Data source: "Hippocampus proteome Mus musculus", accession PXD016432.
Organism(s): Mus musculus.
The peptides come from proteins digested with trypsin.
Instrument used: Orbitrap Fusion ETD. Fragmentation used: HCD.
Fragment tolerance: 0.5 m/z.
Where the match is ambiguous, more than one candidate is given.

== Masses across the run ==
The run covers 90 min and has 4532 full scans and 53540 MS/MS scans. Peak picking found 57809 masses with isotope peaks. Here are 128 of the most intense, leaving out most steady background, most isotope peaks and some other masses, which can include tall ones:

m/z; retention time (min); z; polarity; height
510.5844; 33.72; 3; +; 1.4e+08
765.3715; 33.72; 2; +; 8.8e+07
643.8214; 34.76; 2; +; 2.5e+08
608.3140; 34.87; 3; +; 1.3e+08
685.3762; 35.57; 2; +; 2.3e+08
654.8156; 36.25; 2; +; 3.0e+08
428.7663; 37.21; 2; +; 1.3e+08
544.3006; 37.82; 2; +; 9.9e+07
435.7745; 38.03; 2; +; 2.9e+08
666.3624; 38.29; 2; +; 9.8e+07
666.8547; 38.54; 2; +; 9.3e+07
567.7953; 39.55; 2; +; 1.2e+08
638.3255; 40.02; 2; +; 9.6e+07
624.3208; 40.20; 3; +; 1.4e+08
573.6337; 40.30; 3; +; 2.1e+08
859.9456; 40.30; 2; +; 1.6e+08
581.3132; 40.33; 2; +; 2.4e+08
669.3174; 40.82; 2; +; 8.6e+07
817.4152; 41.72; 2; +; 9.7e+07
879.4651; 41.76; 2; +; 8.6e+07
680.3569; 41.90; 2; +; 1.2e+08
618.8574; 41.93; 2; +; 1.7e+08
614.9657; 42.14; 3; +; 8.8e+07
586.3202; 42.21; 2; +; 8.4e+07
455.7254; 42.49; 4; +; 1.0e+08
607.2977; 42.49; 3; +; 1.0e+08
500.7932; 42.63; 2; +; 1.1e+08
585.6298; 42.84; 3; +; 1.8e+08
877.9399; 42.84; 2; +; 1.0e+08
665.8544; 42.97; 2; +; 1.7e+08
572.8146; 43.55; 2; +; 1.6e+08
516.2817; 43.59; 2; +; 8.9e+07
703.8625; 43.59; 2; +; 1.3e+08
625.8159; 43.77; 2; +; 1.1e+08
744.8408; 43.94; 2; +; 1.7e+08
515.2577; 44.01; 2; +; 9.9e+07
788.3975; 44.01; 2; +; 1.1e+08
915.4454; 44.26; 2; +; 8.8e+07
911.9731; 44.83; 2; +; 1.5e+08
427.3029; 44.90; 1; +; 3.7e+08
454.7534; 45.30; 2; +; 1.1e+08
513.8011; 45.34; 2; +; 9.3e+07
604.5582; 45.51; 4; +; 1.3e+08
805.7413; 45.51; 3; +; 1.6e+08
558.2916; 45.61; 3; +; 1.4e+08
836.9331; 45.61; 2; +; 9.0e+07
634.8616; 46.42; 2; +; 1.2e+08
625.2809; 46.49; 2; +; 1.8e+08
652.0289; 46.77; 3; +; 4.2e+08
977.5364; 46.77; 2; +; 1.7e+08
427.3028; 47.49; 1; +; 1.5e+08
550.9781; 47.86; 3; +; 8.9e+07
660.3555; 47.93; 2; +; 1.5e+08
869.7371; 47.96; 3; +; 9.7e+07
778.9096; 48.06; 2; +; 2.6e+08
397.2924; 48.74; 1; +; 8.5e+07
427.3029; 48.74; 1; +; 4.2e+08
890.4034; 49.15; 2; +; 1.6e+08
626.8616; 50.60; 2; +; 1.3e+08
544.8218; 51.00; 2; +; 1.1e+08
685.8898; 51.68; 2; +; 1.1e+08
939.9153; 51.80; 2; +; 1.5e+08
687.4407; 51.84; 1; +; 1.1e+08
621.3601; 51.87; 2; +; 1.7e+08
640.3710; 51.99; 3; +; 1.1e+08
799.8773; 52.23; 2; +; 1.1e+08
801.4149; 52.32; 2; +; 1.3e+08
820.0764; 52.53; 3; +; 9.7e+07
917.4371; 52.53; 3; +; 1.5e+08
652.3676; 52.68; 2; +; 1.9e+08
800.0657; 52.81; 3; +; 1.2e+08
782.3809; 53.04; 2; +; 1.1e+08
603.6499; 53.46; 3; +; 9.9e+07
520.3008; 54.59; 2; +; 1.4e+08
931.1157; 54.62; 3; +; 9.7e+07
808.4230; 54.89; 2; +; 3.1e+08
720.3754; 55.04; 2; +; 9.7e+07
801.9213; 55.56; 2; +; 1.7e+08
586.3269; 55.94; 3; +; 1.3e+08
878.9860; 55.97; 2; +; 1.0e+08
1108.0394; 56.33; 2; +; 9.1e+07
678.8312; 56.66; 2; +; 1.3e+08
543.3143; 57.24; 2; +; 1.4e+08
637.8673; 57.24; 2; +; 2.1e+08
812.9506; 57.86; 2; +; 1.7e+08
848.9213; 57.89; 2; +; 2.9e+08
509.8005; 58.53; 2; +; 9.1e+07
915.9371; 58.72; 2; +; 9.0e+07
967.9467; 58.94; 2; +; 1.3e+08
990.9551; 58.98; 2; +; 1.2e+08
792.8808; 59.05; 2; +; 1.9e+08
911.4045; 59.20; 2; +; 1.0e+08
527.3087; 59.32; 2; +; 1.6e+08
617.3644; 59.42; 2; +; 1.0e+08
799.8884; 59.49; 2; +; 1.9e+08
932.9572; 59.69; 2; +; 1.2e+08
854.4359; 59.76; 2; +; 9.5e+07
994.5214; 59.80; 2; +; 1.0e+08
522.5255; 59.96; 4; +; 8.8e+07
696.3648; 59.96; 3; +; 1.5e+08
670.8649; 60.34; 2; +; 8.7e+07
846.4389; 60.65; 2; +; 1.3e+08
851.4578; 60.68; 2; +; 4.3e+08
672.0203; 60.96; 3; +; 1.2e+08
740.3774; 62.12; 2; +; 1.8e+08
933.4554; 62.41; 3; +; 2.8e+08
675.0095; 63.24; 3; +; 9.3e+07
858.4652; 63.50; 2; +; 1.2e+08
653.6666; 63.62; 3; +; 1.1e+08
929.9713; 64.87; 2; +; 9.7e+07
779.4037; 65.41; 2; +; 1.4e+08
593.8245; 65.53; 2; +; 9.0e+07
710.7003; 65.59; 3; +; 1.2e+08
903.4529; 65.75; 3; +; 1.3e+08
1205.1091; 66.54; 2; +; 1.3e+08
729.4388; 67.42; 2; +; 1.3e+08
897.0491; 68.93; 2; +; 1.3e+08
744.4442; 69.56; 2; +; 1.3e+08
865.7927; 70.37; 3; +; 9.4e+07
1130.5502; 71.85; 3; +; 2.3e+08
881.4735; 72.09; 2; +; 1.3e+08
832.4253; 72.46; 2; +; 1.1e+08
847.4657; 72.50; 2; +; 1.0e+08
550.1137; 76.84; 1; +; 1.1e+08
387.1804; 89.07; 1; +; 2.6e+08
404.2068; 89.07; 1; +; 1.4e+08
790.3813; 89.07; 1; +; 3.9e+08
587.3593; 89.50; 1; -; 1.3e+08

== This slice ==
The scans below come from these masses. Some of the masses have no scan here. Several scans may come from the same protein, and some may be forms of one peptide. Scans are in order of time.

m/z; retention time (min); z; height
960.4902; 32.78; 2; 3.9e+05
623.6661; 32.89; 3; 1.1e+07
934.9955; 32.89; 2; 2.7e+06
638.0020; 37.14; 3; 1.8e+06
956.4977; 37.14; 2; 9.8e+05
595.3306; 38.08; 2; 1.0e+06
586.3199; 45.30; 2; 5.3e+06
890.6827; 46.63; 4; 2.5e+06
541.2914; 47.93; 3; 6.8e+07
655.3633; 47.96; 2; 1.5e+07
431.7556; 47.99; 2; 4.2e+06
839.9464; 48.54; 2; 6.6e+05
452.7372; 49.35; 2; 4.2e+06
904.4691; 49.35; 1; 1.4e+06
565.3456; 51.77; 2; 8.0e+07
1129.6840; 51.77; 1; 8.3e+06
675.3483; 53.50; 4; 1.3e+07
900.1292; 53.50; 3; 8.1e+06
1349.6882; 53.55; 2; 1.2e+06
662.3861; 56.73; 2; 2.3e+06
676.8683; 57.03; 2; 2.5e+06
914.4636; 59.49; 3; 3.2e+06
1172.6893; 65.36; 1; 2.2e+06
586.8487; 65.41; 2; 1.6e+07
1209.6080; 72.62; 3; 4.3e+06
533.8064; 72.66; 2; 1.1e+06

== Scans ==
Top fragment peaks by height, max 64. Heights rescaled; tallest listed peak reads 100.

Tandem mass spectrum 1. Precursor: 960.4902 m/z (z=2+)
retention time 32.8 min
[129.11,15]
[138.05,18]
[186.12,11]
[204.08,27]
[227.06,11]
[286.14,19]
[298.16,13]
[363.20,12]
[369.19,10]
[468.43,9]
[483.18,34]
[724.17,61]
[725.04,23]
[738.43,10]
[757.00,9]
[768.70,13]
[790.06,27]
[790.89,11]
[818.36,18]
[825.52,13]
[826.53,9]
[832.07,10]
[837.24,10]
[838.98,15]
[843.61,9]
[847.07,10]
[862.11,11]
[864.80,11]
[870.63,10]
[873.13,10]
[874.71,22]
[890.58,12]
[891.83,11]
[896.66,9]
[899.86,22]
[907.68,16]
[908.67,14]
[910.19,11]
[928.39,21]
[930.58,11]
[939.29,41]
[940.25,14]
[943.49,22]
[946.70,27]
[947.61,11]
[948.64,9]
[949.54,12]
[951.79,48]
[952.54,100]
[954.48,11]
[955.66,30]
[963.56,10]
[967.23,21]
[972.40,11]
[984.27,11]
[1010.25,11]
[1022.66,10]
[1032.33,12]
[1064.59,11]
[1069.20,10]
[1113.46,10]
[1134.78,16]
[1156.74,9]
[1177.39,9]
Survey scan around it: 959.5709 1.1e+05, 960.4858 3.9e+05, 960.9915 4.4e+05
Likeliest peptide: (+43.01)-NQVTATKADGSTQVIDTK
Probability: 25%
Matched peaks:
m/z 129.11: y1-H2O
m/z 286.14: b2
m/z 363.20: y3
m/z 951.79: p-H2O(2+)
m/z 954.48: b9-H2O
m/z 972.40: b9

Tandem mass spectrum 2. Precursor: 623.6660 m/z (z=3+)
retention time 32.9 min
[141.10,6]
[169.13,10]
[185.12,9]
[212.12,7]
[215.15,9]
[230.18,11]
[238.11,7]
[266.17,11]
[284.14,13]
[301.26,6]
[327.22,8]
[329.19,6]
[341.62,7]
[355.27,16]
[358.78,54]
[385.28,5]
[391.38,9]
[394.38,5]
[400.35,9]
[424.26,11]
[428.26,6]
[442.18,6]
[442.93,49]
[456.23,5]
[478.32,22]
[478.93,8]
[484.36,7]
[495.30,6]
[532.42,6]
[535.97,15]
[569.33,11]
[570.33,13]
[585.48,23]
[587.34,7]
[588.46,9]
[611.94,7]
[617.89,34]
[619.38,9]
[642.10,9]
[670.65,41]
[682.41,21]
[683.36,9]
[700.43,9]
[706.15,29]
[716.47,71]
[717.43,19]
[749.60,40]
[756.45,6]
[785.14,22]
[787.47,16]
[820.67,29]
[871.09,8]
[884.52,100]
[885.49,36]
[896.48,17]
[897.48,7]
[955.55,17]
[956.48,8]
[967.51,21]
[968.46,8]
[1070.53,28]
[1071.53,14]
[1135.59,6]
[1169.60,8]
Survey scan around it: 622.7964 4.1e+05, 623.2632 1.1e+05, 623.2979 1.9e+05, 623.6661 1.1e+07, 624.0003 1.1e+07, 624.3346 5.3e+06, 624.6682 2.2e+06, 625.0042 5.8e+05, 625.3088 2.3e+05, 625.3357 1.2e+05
Likeliest peptide: QTAASAGLVDAPAPSAASRK
Probability: 99%
Matched peaks:
m/z 212.12: b2-H2O
m/z 230.18: b2
m/z 284.14: b3-NH3
m/z 301.26: b3
m/z 355.27: b4-NH3
m/z 358.78: y7(2+)
m/z 394.38: y8(2+)
m/z 400.35: b9(2+)
m/z 428.26: y13(3+)
m/z 442.18: b5-NH3
m/z 442.93: y9(2+)
m/z 478.32: y10(2+)
m/z 484.36: b11-H2O(2+)
m/z 532.42: y5
m/z 535.97: y11(2+)
m/z 569.33: b7-H2O
m/z 570.33: b7-NH3
m/z 585.48: y12(2+)
m/z 587.34: b7
m/z 617.89: p-H2O(3+)
m/z 619.38: y6
m/z 642.10: y13(2+)
m/z 670.65: y14(2+)
m/z 682.41: b8-H2O
m/z 700.43: b8
m/z 706.15: y15(2+)
m/z 716.47: y7
m/z 717.43: y7 isotope
m/z 749.60: y16(2+)
m/z 785.14: y17(2+)
m/z 787.47: y8
m/z 820.67: y18(2+)
m/z 871.09: y19(2+)
m/z 884.52: y9
m/z 885.49: y9 isotope
m/z 896.48: b10-H2O
m/z 955.55: y10
m/z 956.48: y10 isotope
m/z 967.51: b11-H2O
m/z 968.46: b11-H2O isotope
m/z 1070.53: y11
m/z 1071.53: y11 isotope
m/z 1135.59: b13-H2O
m/z 1169.60: y12

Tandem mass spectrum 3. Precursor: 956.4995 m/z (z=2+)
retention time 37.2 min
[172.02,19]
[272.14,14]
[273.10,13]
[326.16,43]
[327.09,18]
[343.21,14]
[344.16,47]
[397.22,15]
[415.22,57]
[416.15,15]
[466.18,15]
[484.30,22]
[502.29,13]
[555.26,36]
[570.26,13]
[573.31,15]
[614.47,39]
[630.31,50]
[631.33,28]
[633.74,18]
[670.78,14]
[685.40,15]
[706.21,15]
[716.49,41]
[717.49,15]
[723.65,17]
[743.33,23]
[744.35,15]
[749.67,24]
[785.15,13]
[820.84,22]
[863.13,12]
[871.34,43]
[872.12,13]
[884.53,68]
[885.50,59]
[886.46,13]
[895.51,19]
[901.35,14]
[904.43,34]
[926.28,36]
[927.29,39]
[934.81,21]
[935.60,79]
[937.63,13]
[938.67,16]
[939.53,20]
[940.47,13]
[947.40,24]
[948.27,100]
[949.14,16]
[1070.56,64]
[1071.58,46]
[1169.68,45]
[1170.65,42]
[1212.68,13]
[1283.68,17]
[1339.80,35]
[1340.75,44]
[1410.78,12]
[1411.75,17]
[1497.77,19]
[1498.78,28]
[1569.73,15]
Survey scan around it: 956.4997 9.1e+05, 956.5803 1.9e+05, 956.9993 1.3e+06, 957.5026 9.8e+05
Against scan 2, this peptide measures about 43.01 Da heavier. The peaks in common include that scan's y7, y9, y11, y12, y15(2+), y16(2+), y17(2+) and y19(2+). Moved by the same mass: that scan's b2 to 273.10, b3 to 344.16, b7 to 630.31, b8 to 743.33.
Likeliest peptide: (+43.01)-QTAASAGLVDAPAPSAASRK
Probability: 90%
Matched peaks:
m/z 172.02: b1
m/z 273.10: b2
m/z 326.16: b3-H2O
m/z 344.16: b3
m/z 397.22: b4-H2O
m/z 415.22: b4
m/z 416.15: b4 isotope
m/z 484.30: b5-H2O
m/z 502.29: b5
m/z 555.26: b6-H2O
m/z 573.31: b6
m/z 630.31: b7
m/z 706.21: y15(2+)
m/z 716.49: y7
m/z 717.49: y7 isotope
m/z 743.33: b8
m/z 749.67: y16(2+)
m/z 785.15: y17(2+)
m/z 871.34: y19(2+)
m/z 884.53: y9
m/z 937.63: y10-H2O
m/z 939.53: b10-H2O
m/z 947.40: p-H2O(2+)
m/z 1070.56: y11
m/z 1071.58: y11 isotope
m/z 1169.68: y12
m/z 1170.65: y12 isotope
m/z 1339.80: y14
m/z 1410.78: y15
m/z 1497.77: y16

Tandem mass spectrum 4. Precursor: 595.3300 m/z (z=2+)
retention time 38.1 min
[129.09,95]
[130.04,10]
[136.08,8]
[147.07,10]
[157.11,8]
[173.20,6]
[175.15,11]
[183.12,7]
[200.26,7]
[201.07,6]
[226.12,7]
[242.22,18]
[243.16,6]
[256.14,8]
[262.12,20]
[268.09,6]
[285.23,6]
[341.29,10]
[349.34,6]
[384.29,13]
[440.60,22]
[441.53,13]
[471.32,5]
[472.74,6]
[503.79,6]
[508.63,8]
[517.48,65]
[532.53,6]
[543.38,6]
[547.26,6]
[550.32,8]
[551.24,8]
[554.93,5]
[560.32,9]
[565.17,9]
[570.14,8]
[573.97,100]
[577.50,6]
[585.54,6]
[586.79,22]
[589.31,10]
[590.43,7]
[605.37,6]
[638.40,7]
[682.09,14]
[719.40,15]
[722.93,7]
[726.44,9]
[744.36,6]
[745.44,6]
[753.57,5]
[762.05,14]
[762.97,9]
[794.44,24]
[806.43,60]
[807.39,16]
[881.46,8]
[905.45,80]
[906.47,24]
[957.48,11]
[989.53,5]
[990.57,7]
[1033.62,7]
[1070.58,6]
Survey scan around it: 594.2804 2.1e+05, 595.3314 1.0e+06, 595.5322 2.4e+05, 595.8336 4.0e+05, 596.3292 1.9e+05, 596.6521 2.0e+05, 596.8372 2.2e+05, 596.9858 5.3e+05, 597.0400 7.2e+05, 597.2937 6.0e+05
Likeliest peptide: (+43.01)-IKVSNTLESR
Probability: 90%
Matched peaks:
m/z 129.09: a1
m/z 157.11: b1
m/z 175.15: y1
m/z 262.12: y2
m/z 268.09: b2-NH3
m/z 285.23: b2
m/z 384.29: b3
m/z 471.32: b4
m/z 517.48: y9(2+)
m/z 605.37: y5
m/z 719.40: y6
m/z 806.43: y7
m/z 807.39: y7 isotope
m/z 905.45: y8
m/z 906.47: y8 isotope
m/z 1033.62: y9

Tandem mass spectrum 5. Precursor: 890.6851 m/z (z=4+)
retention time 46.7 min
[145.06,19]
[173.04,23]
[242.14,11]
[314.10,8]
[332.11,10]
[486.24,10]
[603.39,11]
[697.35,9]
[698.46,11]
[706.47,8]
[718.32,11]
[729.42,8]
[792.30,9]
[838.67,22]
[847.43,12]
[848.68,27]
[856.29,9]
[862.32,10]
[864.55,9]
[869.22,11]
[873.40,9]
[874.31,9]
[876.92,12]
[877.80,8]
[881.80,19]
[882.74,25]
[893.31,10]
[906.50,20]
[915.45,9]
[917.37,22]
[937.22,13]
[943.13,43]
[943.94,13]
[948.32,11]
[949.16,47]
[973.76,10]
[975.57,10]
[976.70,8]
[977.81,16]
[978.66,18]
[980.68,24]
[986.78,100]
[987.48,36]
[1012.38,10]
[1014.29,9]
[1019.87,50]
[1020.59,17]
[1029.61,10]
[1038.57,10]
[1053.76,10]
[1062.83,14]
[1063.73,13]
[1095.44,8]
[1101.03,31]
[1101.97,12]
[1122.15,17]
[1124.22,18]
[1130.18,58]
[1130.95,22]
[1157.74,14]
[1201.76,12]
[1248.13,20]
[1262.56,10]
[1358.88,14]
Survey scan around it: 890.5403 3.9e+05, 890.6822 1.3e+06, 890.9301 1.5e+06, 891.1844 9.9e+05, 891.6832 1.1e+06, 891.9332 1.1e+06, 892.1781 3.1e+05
Likeliest peptide: ATSDEVLQSDLSAHC(+57.02)IPKETDGTEGTVEIETVK
Probability: 90%
Matched peaks:
m/z 145.06: a2
m/z 173.04: b2
m/z 242.14: b3-H2O
m/z 486.24: b5-H2O
m/z 603.39: b6 or y11(2+)
m/z 718.32: y6
m/z 864.55: b16(2+)
m/z 917.37: y17(2+)
m/z 948.32: b27(3+)
m/z 949.16: y26(3+)
m/z 973.76: y18(2+)
m/z 975.57: y9
m/z 986.78: y27(3+)
m/z 1019.87: y28(3+)
m/z 1053.76: y19(2+)
m/z 1062.83: y29(3+)
m/z 1101.03: y30(3+)
m/z 1122.15: y20(2+)
m/z 1130.18: y31(3+)
m/z 1157.74: y21(2+)
m/z 1262.56: y12
m/z 1358.88: y25(2+)

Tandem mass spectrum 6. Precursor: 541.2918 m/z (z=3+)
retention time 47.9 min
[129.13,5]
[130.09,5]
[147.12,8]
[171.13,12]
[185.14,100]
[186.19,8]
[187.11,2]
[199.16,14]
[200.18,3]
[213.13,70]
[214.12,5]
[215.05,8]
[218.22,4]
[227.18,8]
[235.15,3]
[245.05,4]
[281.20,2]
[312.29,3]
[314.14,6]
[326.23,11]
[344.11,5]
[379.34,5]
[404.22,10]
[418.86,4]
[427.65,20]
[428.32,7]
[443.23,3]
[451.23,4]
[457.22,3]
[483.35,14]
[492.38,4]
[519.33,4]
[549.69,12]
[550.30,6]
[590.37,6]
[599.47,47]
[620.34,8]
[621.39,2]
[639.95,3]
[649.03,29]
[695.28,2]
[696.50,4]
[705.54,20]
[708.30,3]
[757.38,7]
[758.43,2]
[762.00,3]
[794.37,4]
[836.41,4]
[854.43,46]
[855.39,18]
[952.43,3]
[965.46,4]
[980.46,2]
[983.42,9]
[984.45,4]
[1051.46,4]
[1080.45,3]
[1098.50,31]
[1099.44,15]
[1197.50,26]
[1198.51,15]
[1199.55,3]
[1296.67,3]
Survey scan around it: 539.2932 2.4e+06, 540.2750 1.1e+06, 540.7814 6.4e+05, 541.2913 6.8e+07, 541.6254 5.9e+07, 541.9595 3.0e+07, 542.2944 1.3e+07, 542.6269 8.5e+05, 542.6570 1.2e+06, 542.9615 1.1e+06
Likeliest peptide: VLLVVDEPHTDWAK
Probability: 99%
Matched peaks:
m/z 129.13: y1-H2O
m/z 130.09: y1-NH3
m/z 147.12: y1
m/z 185.14: a2
m/z 213.13: b2
m/z 218.22: y2
m/z 326.23: b3
m/z 379.34: y6(2+)
m/z 404.22: y3
m/z 427.65: y7(2+)
m/z 483.35: y8-H2O(2+)
m/z 492.38: y8(2+)
m/z 519.33: y4
m/z 549.69: y9(2+)
m/z 590.37: y10-H2O(2+)
m/z 599.47: y10(2+)
m/z 620.34: y5
m/z 639.95: y11-H2O(2+)
m/z 649.03: y11(2+)
m/z 705.54: y12(2+)
m/z 757.38: y6
m/z 758.43: y6 isotope
m/z 762.00: y13(2+)
m/z 836.41: y7-H2O
m/z 854.43: y7
m/z 855.39: y7 isotope
m/z 965.46: y8-H2O
m/z 983.42: y8
m/z 984.45: y8 isotope
m/z 1080.45: y9-H2O
m/z 1098.50: y9
m/z 1099.44: y9 isotope
m/z 1197.50: y10
m/z 1198.51: y10 isotope
m/z 1296.67: y11

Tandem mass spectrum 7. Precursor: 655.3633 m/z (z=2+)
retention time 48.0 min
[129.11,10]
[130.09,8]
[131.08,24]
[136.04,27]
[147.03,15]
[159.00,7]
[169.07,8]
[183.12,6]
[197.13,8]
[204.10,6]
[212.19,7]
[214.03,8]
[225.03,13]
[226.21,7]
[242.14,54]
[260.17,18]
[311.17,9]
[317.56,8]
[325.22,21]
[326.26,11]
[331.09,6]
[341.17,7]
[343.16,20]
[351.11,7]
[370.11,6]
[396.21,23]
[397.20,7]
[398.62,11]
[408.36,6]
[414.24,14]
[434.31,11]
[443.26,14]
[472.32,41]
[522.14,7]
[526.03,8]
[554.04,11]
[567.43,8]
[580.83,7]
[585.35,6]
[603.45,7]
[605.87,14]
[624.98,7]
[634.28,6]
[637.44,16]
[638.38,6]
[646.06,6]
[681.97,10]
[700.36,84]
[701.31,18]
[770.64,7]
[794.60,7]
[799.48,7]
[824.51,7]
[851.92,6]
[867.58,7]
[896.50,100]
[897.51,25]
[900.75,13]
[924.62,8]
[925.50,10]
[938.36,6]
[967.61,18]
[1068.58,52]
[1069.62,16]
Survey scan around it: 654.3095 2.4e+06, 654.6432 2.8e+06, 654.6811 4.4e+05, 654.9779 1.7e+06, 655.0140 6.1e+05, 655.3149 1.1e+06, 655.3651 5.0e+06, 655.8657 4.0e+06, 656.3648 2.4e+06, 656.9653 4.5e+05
Likeliest peptide: LQTAPVPMPDLK
Probability: 99%
Matched peaks:
m/z 129.11: y1-H2O
m/z 147.03: y1
m/z 214.03: a2
m/z 225.03: b2-NH3
m/z 242.14: b2
m/z 260.17: y2
m/z 325.22: b3-H2O
m/z 343.16: b3
m/z 396.21: b4-H2O
m/z 414.24: b4
m/z 472.32: y4
m/z 585.35: y5-H2O
m/z 603.45: y5
m/z 700.36: y6
m/z 701.31: y6 isotope
m/z 799.48: y7
m/z 896.50: y8
m/z 897.51: y8 isotope
m/z 967.61: y9
m/z 1068.58: y10
m/z 1069.62: y10 isotope

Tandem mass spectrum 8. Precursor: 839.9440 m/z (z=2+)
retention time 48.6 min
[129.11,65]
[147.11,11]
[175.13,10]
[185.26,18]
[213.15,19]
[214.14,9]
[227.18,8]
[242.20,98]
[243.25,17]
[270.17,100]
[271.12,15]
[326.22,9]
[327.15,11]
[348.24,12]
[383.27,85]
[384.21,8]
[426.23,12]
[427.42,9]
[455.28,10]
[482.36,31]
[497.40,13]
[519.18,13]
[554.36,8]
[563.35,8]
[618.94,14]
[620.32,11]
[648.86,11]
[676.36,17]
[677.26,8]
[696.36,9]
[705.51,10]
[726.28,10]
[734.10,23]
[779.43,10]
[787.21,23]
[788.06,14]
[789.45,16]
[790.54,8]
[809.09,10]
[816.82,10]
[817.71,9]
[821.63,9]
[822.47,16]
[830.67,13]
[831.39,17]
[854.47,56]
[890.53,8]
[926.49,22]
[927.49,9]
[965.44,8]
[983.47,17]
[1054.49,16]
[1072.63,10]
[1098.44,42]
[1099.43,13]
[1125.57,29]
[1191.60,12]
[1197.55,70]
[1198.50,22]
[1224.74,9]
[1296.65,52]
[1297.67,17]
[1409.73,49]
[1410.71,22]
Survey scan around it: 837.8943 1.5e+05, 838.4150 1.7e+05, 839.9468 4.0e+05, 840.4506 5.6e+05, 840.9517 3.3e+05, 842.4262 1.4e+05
Likeliest peptide: (+57.02)-VLLVVDEPHTDWAK
Probability: 35%
Matched peaks:
m/z 129.11: a1
m/z 147.11: y1
m/z 242.20: a2
m/z 270.17: b2
m/z 383.27: b3
m/z 384.21: b3 isotope
m/z 482.36: b4
m/z 519.18: y4
m/z 563.35: b5-H2O
m/z 620.32: y5
m/z 648.86: y11(2+)
m/z 696.36: b6
m/z 705.51: y12(2+)
m/z 854.47: y7
m/z 965.44: y8-H2O
m/z 983.47: y8
m/z 1098.44: y9
m/z 1099.43: y9 isotope
m/z 1197.55: y10
m/z 1198.50: y10 isotope
m/z 1296.65: y11
m/z 1297.67: y11 isotope
m/z 1409.73: y12
m/z 1410.71: y12 isotope

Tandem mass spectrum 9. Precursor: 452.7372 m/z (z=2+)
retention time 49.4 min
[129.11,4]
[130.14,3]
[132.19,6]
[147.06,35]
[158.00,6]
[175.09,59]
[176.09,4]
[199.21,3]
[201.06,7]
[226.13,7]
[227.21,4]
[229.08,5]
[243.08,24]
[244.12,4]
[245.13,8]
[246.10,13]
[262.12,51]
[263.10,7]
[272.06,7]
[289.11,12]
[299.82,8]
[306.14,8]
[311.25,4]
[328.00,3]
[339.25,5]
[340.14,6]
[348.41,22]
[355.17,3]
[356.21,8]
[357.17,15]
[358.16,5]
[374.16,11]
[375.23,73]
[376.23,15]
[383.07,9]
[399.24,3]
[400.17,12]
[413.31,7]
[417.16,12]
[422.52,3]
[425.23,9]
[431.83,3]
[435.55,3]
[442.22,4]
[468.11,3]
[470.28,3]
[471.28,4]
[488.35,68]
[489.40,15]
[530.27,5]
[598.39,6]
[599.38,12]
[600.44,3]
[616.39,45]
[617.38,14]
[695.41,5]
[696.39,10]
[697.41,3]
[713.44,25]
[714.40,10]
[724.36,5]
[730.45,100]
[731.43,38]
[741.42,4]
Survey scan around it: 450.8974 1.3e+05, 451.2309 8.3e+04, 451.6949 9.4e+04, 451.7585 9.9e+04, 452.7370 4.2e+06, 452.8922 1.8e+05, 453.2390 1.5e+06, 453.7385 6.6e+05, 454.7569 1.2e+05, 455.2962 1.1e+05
Likeliest peptide: (+43.01)-MNQLLSR
Probability: 90%
Matched peaks:
m/z 147.06: a1
m/z 175.09: y1 or b1
m/z 262.12: y2
m/z 272.06: b2-NH3
m/z 289.11: b2
m/z 299.82: y5-H2O(2+)
m/z 375.23: y3
m/z 376.23: y3 isotope
m/z 399.24: b3-H2O
m/z 400.17: b3-NH3
m/z 417.16: b3
m/z 470.28: y4-H2O
m/z 471.28: y4-NH3
m/z 488.35: y4
m/z 489.40: y4 isotope
m/z 530.27: b4
m/z 598.39: y5-H2O
m/z 599.38: y5-NH3
m/z 600.44: y5-NH3 isotope
m/z 616.39: y5
m/z 617.38: y5 isotope
m/z 713.44: y6-NH3 or b6-NH3
m/z 730.45: y6
m/z 731.43: y6 isotope

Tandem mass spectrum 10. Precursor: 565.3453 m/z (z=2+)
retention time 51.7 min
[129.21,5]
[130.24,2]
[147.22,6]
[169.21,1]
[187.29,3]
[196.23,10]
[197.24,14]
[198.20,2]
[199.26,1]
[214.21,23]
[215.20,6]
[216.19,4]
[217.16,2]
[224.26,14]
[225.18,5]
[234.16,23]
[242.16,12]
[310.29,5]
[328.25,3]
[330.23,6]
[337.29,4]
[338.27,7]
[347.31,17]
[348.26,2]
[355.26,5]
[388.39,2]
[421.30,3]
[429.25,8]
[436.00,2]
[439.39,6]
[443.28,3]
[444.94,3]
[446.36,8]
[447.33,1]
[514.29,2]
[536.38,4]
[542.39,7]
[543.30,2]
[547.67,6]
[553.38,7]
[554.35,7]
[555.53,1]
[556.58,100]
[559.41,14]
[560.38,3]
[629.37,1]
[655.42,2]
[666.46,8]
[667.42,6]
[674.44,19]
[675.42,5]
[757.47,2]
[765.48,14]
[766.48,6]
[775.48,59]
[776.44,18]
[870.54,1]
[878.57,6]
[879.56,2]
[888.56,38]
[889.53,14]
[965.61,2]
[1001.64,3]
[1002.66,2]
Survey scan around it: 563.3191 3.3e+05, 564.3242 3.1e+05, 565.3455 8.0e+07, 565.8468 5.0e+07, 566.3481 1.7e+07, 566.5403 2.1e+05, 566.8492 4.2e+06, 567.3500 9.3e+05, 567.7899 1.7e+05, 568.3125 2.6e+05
Likeliest peptide: QLITDLVISK
Probability: 99%
Matched peaks:
m/z 129.21: y1-H2O
m/z 147.22: y1
m/z 214.21: a2
m/z 224.26: b2-H2O
m/z 234.16: y2
m/z 242.16: b2
m/z 330.23: y3-NH3
m/z 337.29: b3-H2O
m/z 338.27: b3-NH3
m/z 347.31: y3
m/z 355.26: b3
m/z 388.39: y7(2+)
m/z 429.25: y4-NH3
m/z 439.39: b4-NH3
m/z 444.94: y8(2+)
m/z 446.36: y4
m/z 447.33: y4 isotope
m/z 542.39: y5-NH3
m/z 553.38: b5-H2O
m/z 554.35: b5-NH3
m/z 555.53: b5-NH3 isotope
m/z 556.58: p-H2O(2+)
m/z 559.41: y5
m/z 560.38: y5 isotope
m/z 666.46: b6-H2O
m/z 674.44: y6
m/z 675.42: y6 isotope
m/z 757.47: y7-H2O
m/z 765.48: b7-H2O
m/z 775.48: y7
m/z 776.44: y7 isotope
m/z 870.54: y8-H2O
m/z 878.57: b8-H2O
m/z 888.56: y8
m/z 889.53: y8 isotope
m/z 965.61: b9-H2O
m/z 1001.64: y9
m/z 1002.66: y9 isotope

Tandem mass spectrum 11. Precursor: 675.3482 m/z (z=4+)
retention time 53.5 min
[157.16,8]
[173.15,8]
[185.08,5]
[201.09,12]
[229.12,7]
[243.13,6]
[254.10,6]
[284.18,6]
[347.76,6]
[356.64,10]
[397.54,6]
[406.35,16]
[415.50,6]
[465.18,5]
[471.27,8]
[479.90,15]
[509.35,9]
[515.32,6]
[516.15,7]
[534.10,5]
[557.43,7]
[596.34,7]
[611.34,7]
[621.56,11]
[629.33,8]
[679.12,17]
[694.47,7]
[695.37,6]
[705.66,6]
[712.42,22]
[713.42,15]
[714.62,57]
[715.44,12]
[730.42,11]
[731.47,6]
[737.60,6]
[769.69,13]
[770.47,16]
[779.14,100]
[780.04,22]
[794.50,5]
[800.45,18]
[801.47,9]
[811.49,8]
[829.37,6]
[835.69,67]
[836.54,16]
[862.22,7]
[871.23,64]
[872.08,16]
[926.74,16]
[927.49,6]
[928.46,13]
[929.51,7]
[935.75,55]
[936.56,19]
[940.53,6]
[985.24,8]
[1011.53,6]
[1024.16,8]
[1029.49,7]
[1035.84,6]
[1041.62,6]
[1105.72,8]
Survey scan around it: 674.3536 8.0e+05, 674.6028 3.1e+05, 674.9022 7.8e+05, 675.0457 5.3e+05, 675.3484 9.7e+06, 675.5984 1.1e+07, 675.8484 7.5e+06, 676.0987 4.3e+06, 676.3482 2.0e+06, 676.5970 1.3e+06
Likeliest peptide: QTLQSATVEAIEADEAIKGFSPQHK
Probability: 99%
Matched peaks:
m/z 284.18: y2
m/z 471.27: b4
m/z 479.90: b9(2+)
m/z 509.35: y4
m/z 596.34: y5
m/z 611.34: b6-H2O
m/z 621.56: y11(2+)
m/z 629.33: b6
m/z 679.12: y12(2+)
m/z 712.42: b7-H2O
m/z 714.62: y13(2+) or y20(3+)
m/z 730.42: b7
m/z 731.47: b7 isotope
m/z 779.14: y14(2+)
m/z 800.45: y7
m/z 801.47: y7 isotope
m/z 811.49: b8-H2O
m/z 835.69: y15(2+)
m/z 871.23: y16(2+)
m/z 926.74: y17-H2O(2+)
m/z 928.46: y8
m/z 929.51: y8 isotope
m/z 935.75: y17(2+)
m/z 940.53: b9-H2O
m/z 985.24: y18(2+)
m/z 1011.53: b10-H2O
m/z 1029.49: b10
m/z 1035.84: y19(2+)
m/z 1041.62: y9

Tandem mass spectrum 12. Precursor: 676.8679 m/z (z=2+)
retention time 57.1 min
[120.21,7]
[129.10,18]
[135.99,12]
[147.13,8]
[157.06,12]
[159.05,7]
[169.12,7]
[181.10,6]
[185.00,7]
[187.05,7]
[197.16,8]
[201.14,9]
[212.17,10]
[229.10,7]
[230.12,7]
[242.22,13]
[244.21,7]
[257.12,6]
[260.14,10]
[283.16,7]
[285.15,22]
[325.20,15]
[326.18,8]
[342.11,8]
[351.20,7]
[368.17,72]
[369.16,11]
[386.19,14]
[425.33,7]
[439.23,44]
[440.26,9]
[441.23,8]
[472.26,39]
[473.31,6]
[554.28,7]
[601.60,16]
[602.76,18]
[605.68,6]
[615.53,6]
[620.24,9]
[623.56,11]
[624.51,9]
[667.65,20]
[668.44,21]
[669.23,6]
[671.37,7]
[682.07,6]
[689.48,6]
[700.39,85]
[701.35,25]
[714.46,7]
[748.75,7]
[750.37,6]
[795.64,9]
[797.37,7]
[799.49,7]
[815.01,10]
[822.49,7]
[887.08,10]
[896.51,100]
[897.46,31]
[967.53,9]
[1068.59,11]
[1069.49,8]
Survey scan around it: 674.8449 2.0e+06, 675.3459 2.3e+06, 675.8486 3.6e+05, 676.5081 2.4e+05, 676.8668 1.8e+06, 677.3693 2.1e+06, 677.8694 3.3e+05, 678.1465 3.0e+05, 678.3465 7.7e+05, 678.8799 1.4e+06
Compared with scan 7, this peptide measures about 43.01 Da heavier. Shared peaks include scan 7's y1, y2, y4, y6, y7, y8, y9 and y10. Shifted by that mass: that scan's b2 to 285.15, b3 to 386.19.
Likeliest peptide: (+43.01)-LQTAPVPMPDLK
Probability: 90%
Matched peaks:
m/z 129.10: a1 or y1-H2O
m/z 147.13: y1
m/z 157.06: b1
m/z 242.22: y2-H2O
m/z 257.12: a2
m/z 260.14: y2
m/z 285.15: b2
m/z 368.17: b3-H2O
m/z 386.19: b3
m/z 439.23: b4-H2O
m/z 472.26: y4
m/z 473.31: y4 isotope
m/z 554.28: b5
m/z 700.39: y6
m/z 701.35: y6 isotope
m/z 750.37: b7
m/z 799.49: y7
m/z 896.51: y8
m/z 897.46: y8 isotope
m/z 967.53: y9
m/z 1068.59: y10
m/z 1069.49: y10 isotope

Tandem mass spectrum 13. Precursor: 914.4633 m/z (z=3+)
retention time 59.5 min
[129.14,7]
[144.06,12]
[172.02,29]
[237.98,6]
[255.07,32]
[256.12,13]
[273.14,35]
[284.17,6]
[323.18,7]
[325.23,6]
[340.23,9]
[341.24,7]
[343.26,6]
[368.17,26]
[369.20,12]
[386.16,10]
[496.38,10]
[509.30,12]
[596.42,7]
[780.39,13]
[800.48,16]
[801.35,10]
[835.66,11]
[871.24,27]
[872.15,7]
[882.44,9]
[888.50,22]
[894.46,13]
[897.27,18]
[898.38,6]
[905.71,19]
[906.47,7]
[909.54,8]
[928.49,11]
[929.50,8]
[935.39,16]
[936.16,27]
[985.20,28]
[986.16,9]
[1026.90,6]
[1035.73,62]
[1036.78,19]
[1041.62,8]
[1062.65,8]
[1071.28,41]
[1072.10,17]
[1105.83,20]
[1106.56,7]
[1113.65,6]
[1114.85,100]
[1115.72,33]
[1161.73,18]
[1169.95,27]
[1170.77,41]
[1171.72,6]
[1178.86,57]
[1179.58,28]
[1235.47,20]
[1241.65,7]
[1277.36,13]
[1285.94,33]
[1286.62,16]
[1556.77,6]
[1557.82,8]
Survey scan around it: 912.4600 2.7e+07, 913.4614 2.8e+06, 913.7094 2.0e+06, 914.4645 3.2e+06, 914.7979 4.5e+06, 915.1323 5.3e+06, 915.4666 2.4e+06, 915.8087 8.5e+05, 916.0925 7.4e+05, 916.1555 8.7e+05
Relative to scan 11, this peptide measures about 43.00 Da heavier. Recurring here: scan 11's y7, y8, y9, y15(2+), y16(2+), y17(2+), y18(2+) and y19(2+).
Likeliest peptide: (+43.01)-QTLQSATVEAIEADEAIKGFSPQHK
Probability: 85%
Matched peaks:
m/z 129.14: y1-H2O
m/z 144.06: a1
m/z 172.02: b1
m/z 255.07: b2-H2O or y4(2+)
m/z 273.14: b2
m/z 284.17: y2
m/z 368.17: b3-H2O
m/z 386.16: b3
m/z 496.38: b4-H2O
m/z 509.30: y4
m/z 596.42: y5
m/z 800.48: y7
m/z 801.35: y7 isotope
m/z 835.66: y15(2+)
m/z 871.24: y16(2+)
m/z 928.49: y8
m/z 935.39: y17(2+)
m/z 985.20: y18(2+)
m/z 1035.73: y19(2+)
m/z 1041.62: y9
m/z 1071.28: y20(2+)
m/z 1114.85: y21(2+)
m/z 1178.86: y22(2+)
m/z 1235.47: y23(2+)
m/z 1241.65: y11
m/z 1285.94: y24(2+)
m/z 1556.77: y14

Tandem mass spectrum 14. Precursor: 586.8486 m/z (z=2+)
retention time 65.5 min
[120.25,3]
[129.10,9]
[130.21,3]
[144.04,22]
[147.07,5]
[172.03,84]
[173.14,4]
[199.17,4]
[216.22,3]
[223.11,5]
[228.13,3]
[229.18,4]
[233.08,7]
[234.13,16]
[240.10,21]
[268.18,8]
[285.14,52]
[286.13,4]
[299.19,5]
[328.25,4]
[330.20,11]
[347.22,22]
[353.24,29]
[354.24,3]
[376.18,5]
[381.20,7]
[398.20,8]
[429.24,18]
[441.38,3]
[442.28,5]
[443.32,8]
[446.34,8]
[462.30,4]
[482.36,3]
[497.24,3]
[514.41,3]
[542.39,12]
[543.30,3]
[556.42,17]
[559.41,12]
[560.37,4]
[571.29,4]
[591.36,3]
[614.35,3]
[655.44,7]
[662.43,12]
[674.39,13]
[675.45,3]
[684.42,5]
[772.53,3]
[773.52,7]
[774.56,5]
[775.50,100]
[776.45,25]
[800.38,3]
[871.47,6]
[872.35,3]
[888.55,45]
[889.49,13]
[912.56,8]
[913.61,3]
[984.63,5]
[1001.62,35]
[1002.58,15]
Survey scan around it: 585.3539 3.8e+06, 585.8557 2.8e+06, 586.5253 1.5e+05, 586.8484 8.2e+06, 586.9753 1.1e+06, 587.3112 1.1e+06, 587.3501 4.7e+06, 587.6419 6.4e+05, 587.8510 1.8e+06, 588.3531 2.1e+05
Relative to scan 10, this peptide measures about 43.01 Da heavier. Shared peaks include that scan's y2, y3, y4, y5, y6, y7, y8 and y9. Moved by the same mass: that scan's b2 to 285.14, b3 to 398.20.
Likeliest peptide: (+43.01)-QLITDLVISK
Probability: 90%
Matched peaks:
m/z 129.10: y1-H2O
m/z 144.04: a1
m/z 147.07: y1
m/z 172.03: b1
m/z 216.22: y2-H2O
m/z 234.13: y2
m/z 268.18: b2-NH3
m/z 285.14: b2
m/z 330.20: y3-NH3
m/z 347.22: y3
m/z 381.20: b3-NH3
m/z 398.20: b3
m/z 429.24: y4-NH3
m/z 446.34: y4
m/z 482.36: b4-NH3
m/z 542.39: y5-NH3
m/z 543.30: y5-NH3 isotope
m/z 559.41: y5
m/z 560.37: y5 isotope
m/z 614.35: b5
m/z 674.39: y6
m/z 675.45: y6 isotope
m/z 775.50: y7
m/z 776.45: y7 isotope
m/z 871.47: y8-NH3
m/z 872.35: y8-NH3 isotope
m/z 888.55: y8
m/z 889.49: y8 isotope
m/z 984.63: y9-NH3
m/z 1001.62: y9
m/z 1002.58: y9 isotope

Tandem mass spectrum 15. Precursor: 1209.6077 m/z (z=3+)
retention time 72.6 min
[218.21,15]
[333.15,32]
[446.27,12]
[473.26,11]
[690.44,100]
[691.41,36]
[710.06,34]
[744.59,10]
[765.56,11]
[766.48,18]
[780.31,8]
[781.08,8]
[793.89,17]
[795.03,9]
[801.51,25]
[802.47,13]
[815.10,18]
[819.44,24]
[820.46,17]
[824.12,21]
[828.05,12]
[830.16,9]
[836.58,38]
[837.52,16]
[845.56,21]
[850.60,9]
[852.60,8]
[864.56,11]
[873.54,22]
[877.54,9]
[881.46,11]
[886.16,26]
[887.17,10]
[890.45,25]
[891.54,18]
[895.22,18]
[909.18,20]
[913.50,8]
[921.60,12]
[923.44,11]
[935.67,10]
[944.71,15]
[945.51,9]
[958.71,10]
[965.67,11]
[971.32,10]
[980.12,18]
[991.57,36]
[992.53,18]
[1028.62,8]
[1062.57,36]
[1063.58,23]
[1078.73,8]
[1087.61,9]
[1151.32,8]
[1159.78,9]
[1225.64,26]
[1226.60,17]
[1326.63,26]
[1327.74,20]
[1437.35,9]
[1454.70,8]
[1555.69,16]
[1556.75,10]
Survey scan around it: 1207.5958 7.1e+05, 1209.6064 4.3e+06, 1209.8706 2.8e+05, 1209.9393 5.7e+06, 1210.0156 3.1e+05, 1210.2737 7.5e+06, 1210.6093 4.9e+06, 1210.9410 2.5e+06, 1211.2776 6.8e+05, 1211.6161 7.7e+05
Likeliest peptide: (+43.01)-VKVENHYDFQDIASVVALTQTYATAEPFIDAK
Probability: 15%
Next best: VK(+43.01)VENHYDFQDIASVVALTQTYATAEPFIDAK, 10%
The site of the modification is ambiguous.
Matched peaks under the best match:
m/z 218.21: y2
m/z 333.15: y3
m/z 446.27: y4
m/z 690.44: y6
m/z 691.41: y6 isotope
m/z 710.06: b11(2+)
m/z 766.48: b12(2+)
m/z 801.51: y7-H2O or b21(3+)
m/z 819.44: y7
m/z 836.58: b14-H2O(2+)
m/z 845.56: b14(2+)
m/z 890.45: y8
m/z 891.54: y8 isotope
m/z 895.22: b15(2+)
m/z 913.50: b7
m/z 935.67: b16-H2O(2+)
m/z 944.71: b16(2+)
m/z 980.12: b17(2+) or b26(3+)
m/z 991.57: y9
m/z 992.53: y9 isotope
m/z 1062.57: y10
m/z 1063.58: y10 isotope
m/z 1151.32: b20(2+)
m/z 1225.64: y11
m/z 1326.63: y12
m/z 1327.74: y12 isotope
m/z 1454.70: y13
m/z 1555.69: y14
m/z 1556.75: y14 isotope

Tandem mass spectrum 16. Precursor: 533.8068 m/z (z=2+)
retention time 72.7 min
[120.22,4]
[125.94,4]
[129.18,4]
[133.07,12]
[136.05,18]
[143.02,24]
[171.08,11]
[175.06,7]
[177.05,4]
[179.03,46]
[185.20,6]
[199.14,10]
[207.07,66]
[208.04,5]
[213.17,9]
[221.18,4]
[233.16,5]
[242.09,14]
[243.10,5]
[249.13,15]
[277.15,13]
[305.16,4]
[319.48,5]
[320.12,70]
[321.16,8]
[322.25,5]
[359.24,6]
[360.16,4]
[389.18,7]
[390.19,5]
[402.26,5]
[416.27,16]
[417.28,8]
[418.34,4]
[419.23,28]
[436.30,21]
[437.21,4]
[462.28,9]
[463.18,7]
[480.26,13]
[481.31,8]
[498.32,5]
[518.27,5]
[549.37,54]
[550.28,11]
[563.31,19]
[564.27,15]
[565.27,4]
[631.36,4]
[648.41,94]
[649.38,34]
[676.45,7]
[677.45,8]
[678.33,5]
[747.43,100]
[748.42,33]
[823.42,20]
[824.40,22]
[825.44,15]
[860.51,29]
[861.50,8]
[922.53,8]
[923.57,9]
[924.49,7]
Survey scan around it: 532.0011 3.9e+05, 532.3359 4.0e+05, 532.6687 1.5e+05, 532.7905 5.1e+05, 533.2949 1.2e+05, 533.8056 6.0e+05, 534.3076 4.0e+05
Likeliest peptide: (+43.01)-YLVVLNFR
Probability: 90%
Matched peaks:
m/z 120.22: F immonium
m/z 136.05: Y immonium
m/z 175.06: y1
m/z 179.03: a1
m/z 207.07: b1
m/z 305.16: y2-NH3
m/z 320.12: b2
m/z 419.23: b3
m/z 436.30: y3
m/z 437.21: y3 isotope
m/z 518.27: b4
m/z 549.37: y4
m/z 550.28: y4 isotope
m/z 648.41: y5
m/z 649.38: y5 isotope
m/z 747.43: y6
m/z 748.42: y6 isotope
m/z 860.51: y7
m/z 861.50: y7 isotope

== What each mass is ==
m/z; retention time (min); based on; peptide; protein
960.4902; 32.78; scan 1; (+43.01)-NQVTATKADGSTQVIDTK (only a guess); Dld, if the peptide is right
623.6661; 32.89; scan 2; QTAASAGLVDAPAPSAASRK; Syn2
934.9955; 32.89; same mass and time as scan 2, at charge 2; QTAASAGLVDAPAPSAASRK; Syn2
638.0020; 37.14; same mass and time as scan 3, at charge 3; (+43.01)-QTAASAGLVDAPAPSAASRK; Syn2
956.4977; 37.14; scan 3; (+43.01)-QTAASAGLVDAPAPSAASRK; Syn2
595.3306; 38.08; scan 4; (+43.01)-IKVSNTLESR; Atp6v1e1 (or a close relative)
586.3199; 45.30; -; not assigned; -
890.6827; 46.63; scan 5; ATSDEVLQSDLSAHC(+57.02)IPKETDGTEGTVEIETVK; Ppm1e
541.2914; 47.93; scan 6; VLLVVDEPHTDWAK; Syn2
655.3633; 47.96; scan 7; LQTAPVPMPDLK; Mapt
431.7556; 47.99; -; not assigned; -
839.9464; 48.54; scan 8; (+57.02)-VLLVVDEPHTDWAK (only a guess); Syn2, if the peptide is right
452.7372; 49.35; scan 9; (+43.01)-MNQLLSR; Syn2
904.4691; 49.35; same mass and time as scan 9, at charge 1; (+43.01)-MNQLLSR; Syn2
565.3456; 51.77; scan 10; QLITDLVISK; Syn2
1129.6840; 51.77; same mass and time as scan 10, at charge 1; QLITDLVISK; Syn2
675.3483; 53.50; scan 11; QTLQSATVEAIEADEAIKGFSPQHK; Ppp3ca
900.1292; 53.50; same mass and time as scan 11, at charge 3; QTLQSATVEAIEADEAIKGFSPQHK; Ppp3ca
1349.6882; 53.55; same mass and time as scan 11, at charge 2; QTLQSATVEAIEADEAIKGFSPQHK; Ppp3ca
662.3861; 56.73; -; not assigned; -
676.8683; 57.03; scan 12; (+43.01)-LQTAPVPMPDLK; Mapt
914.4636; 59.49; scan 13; (+43.01)-QTLQSATVEAIEADEAIKGFSPQHK; Ppp3ca
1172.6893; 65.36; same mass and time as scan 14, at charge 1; (+43.01)-QLITDLVISK; Syn2
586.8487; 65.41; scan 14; (+43.01)-QLITDLVISK; Syn2
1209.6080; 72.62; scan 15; (+43.01)-VKVENHYDFQDIASVVALTQTYATAEPFIDAK (only a guess); Syn2, if the peptide is right
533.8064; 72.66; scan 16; (+43.01)-YLVVLNFR; Slc3a2

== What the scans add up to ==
- Scans 2, 3, 6, 9, 10 and 14: 4 peptides of Synapsin-2 (Syn2, Q64332). These scans cover residues 94-113, 116-129 and 405-421 of its 586 residues. Scans 8 and 15 may belong here too.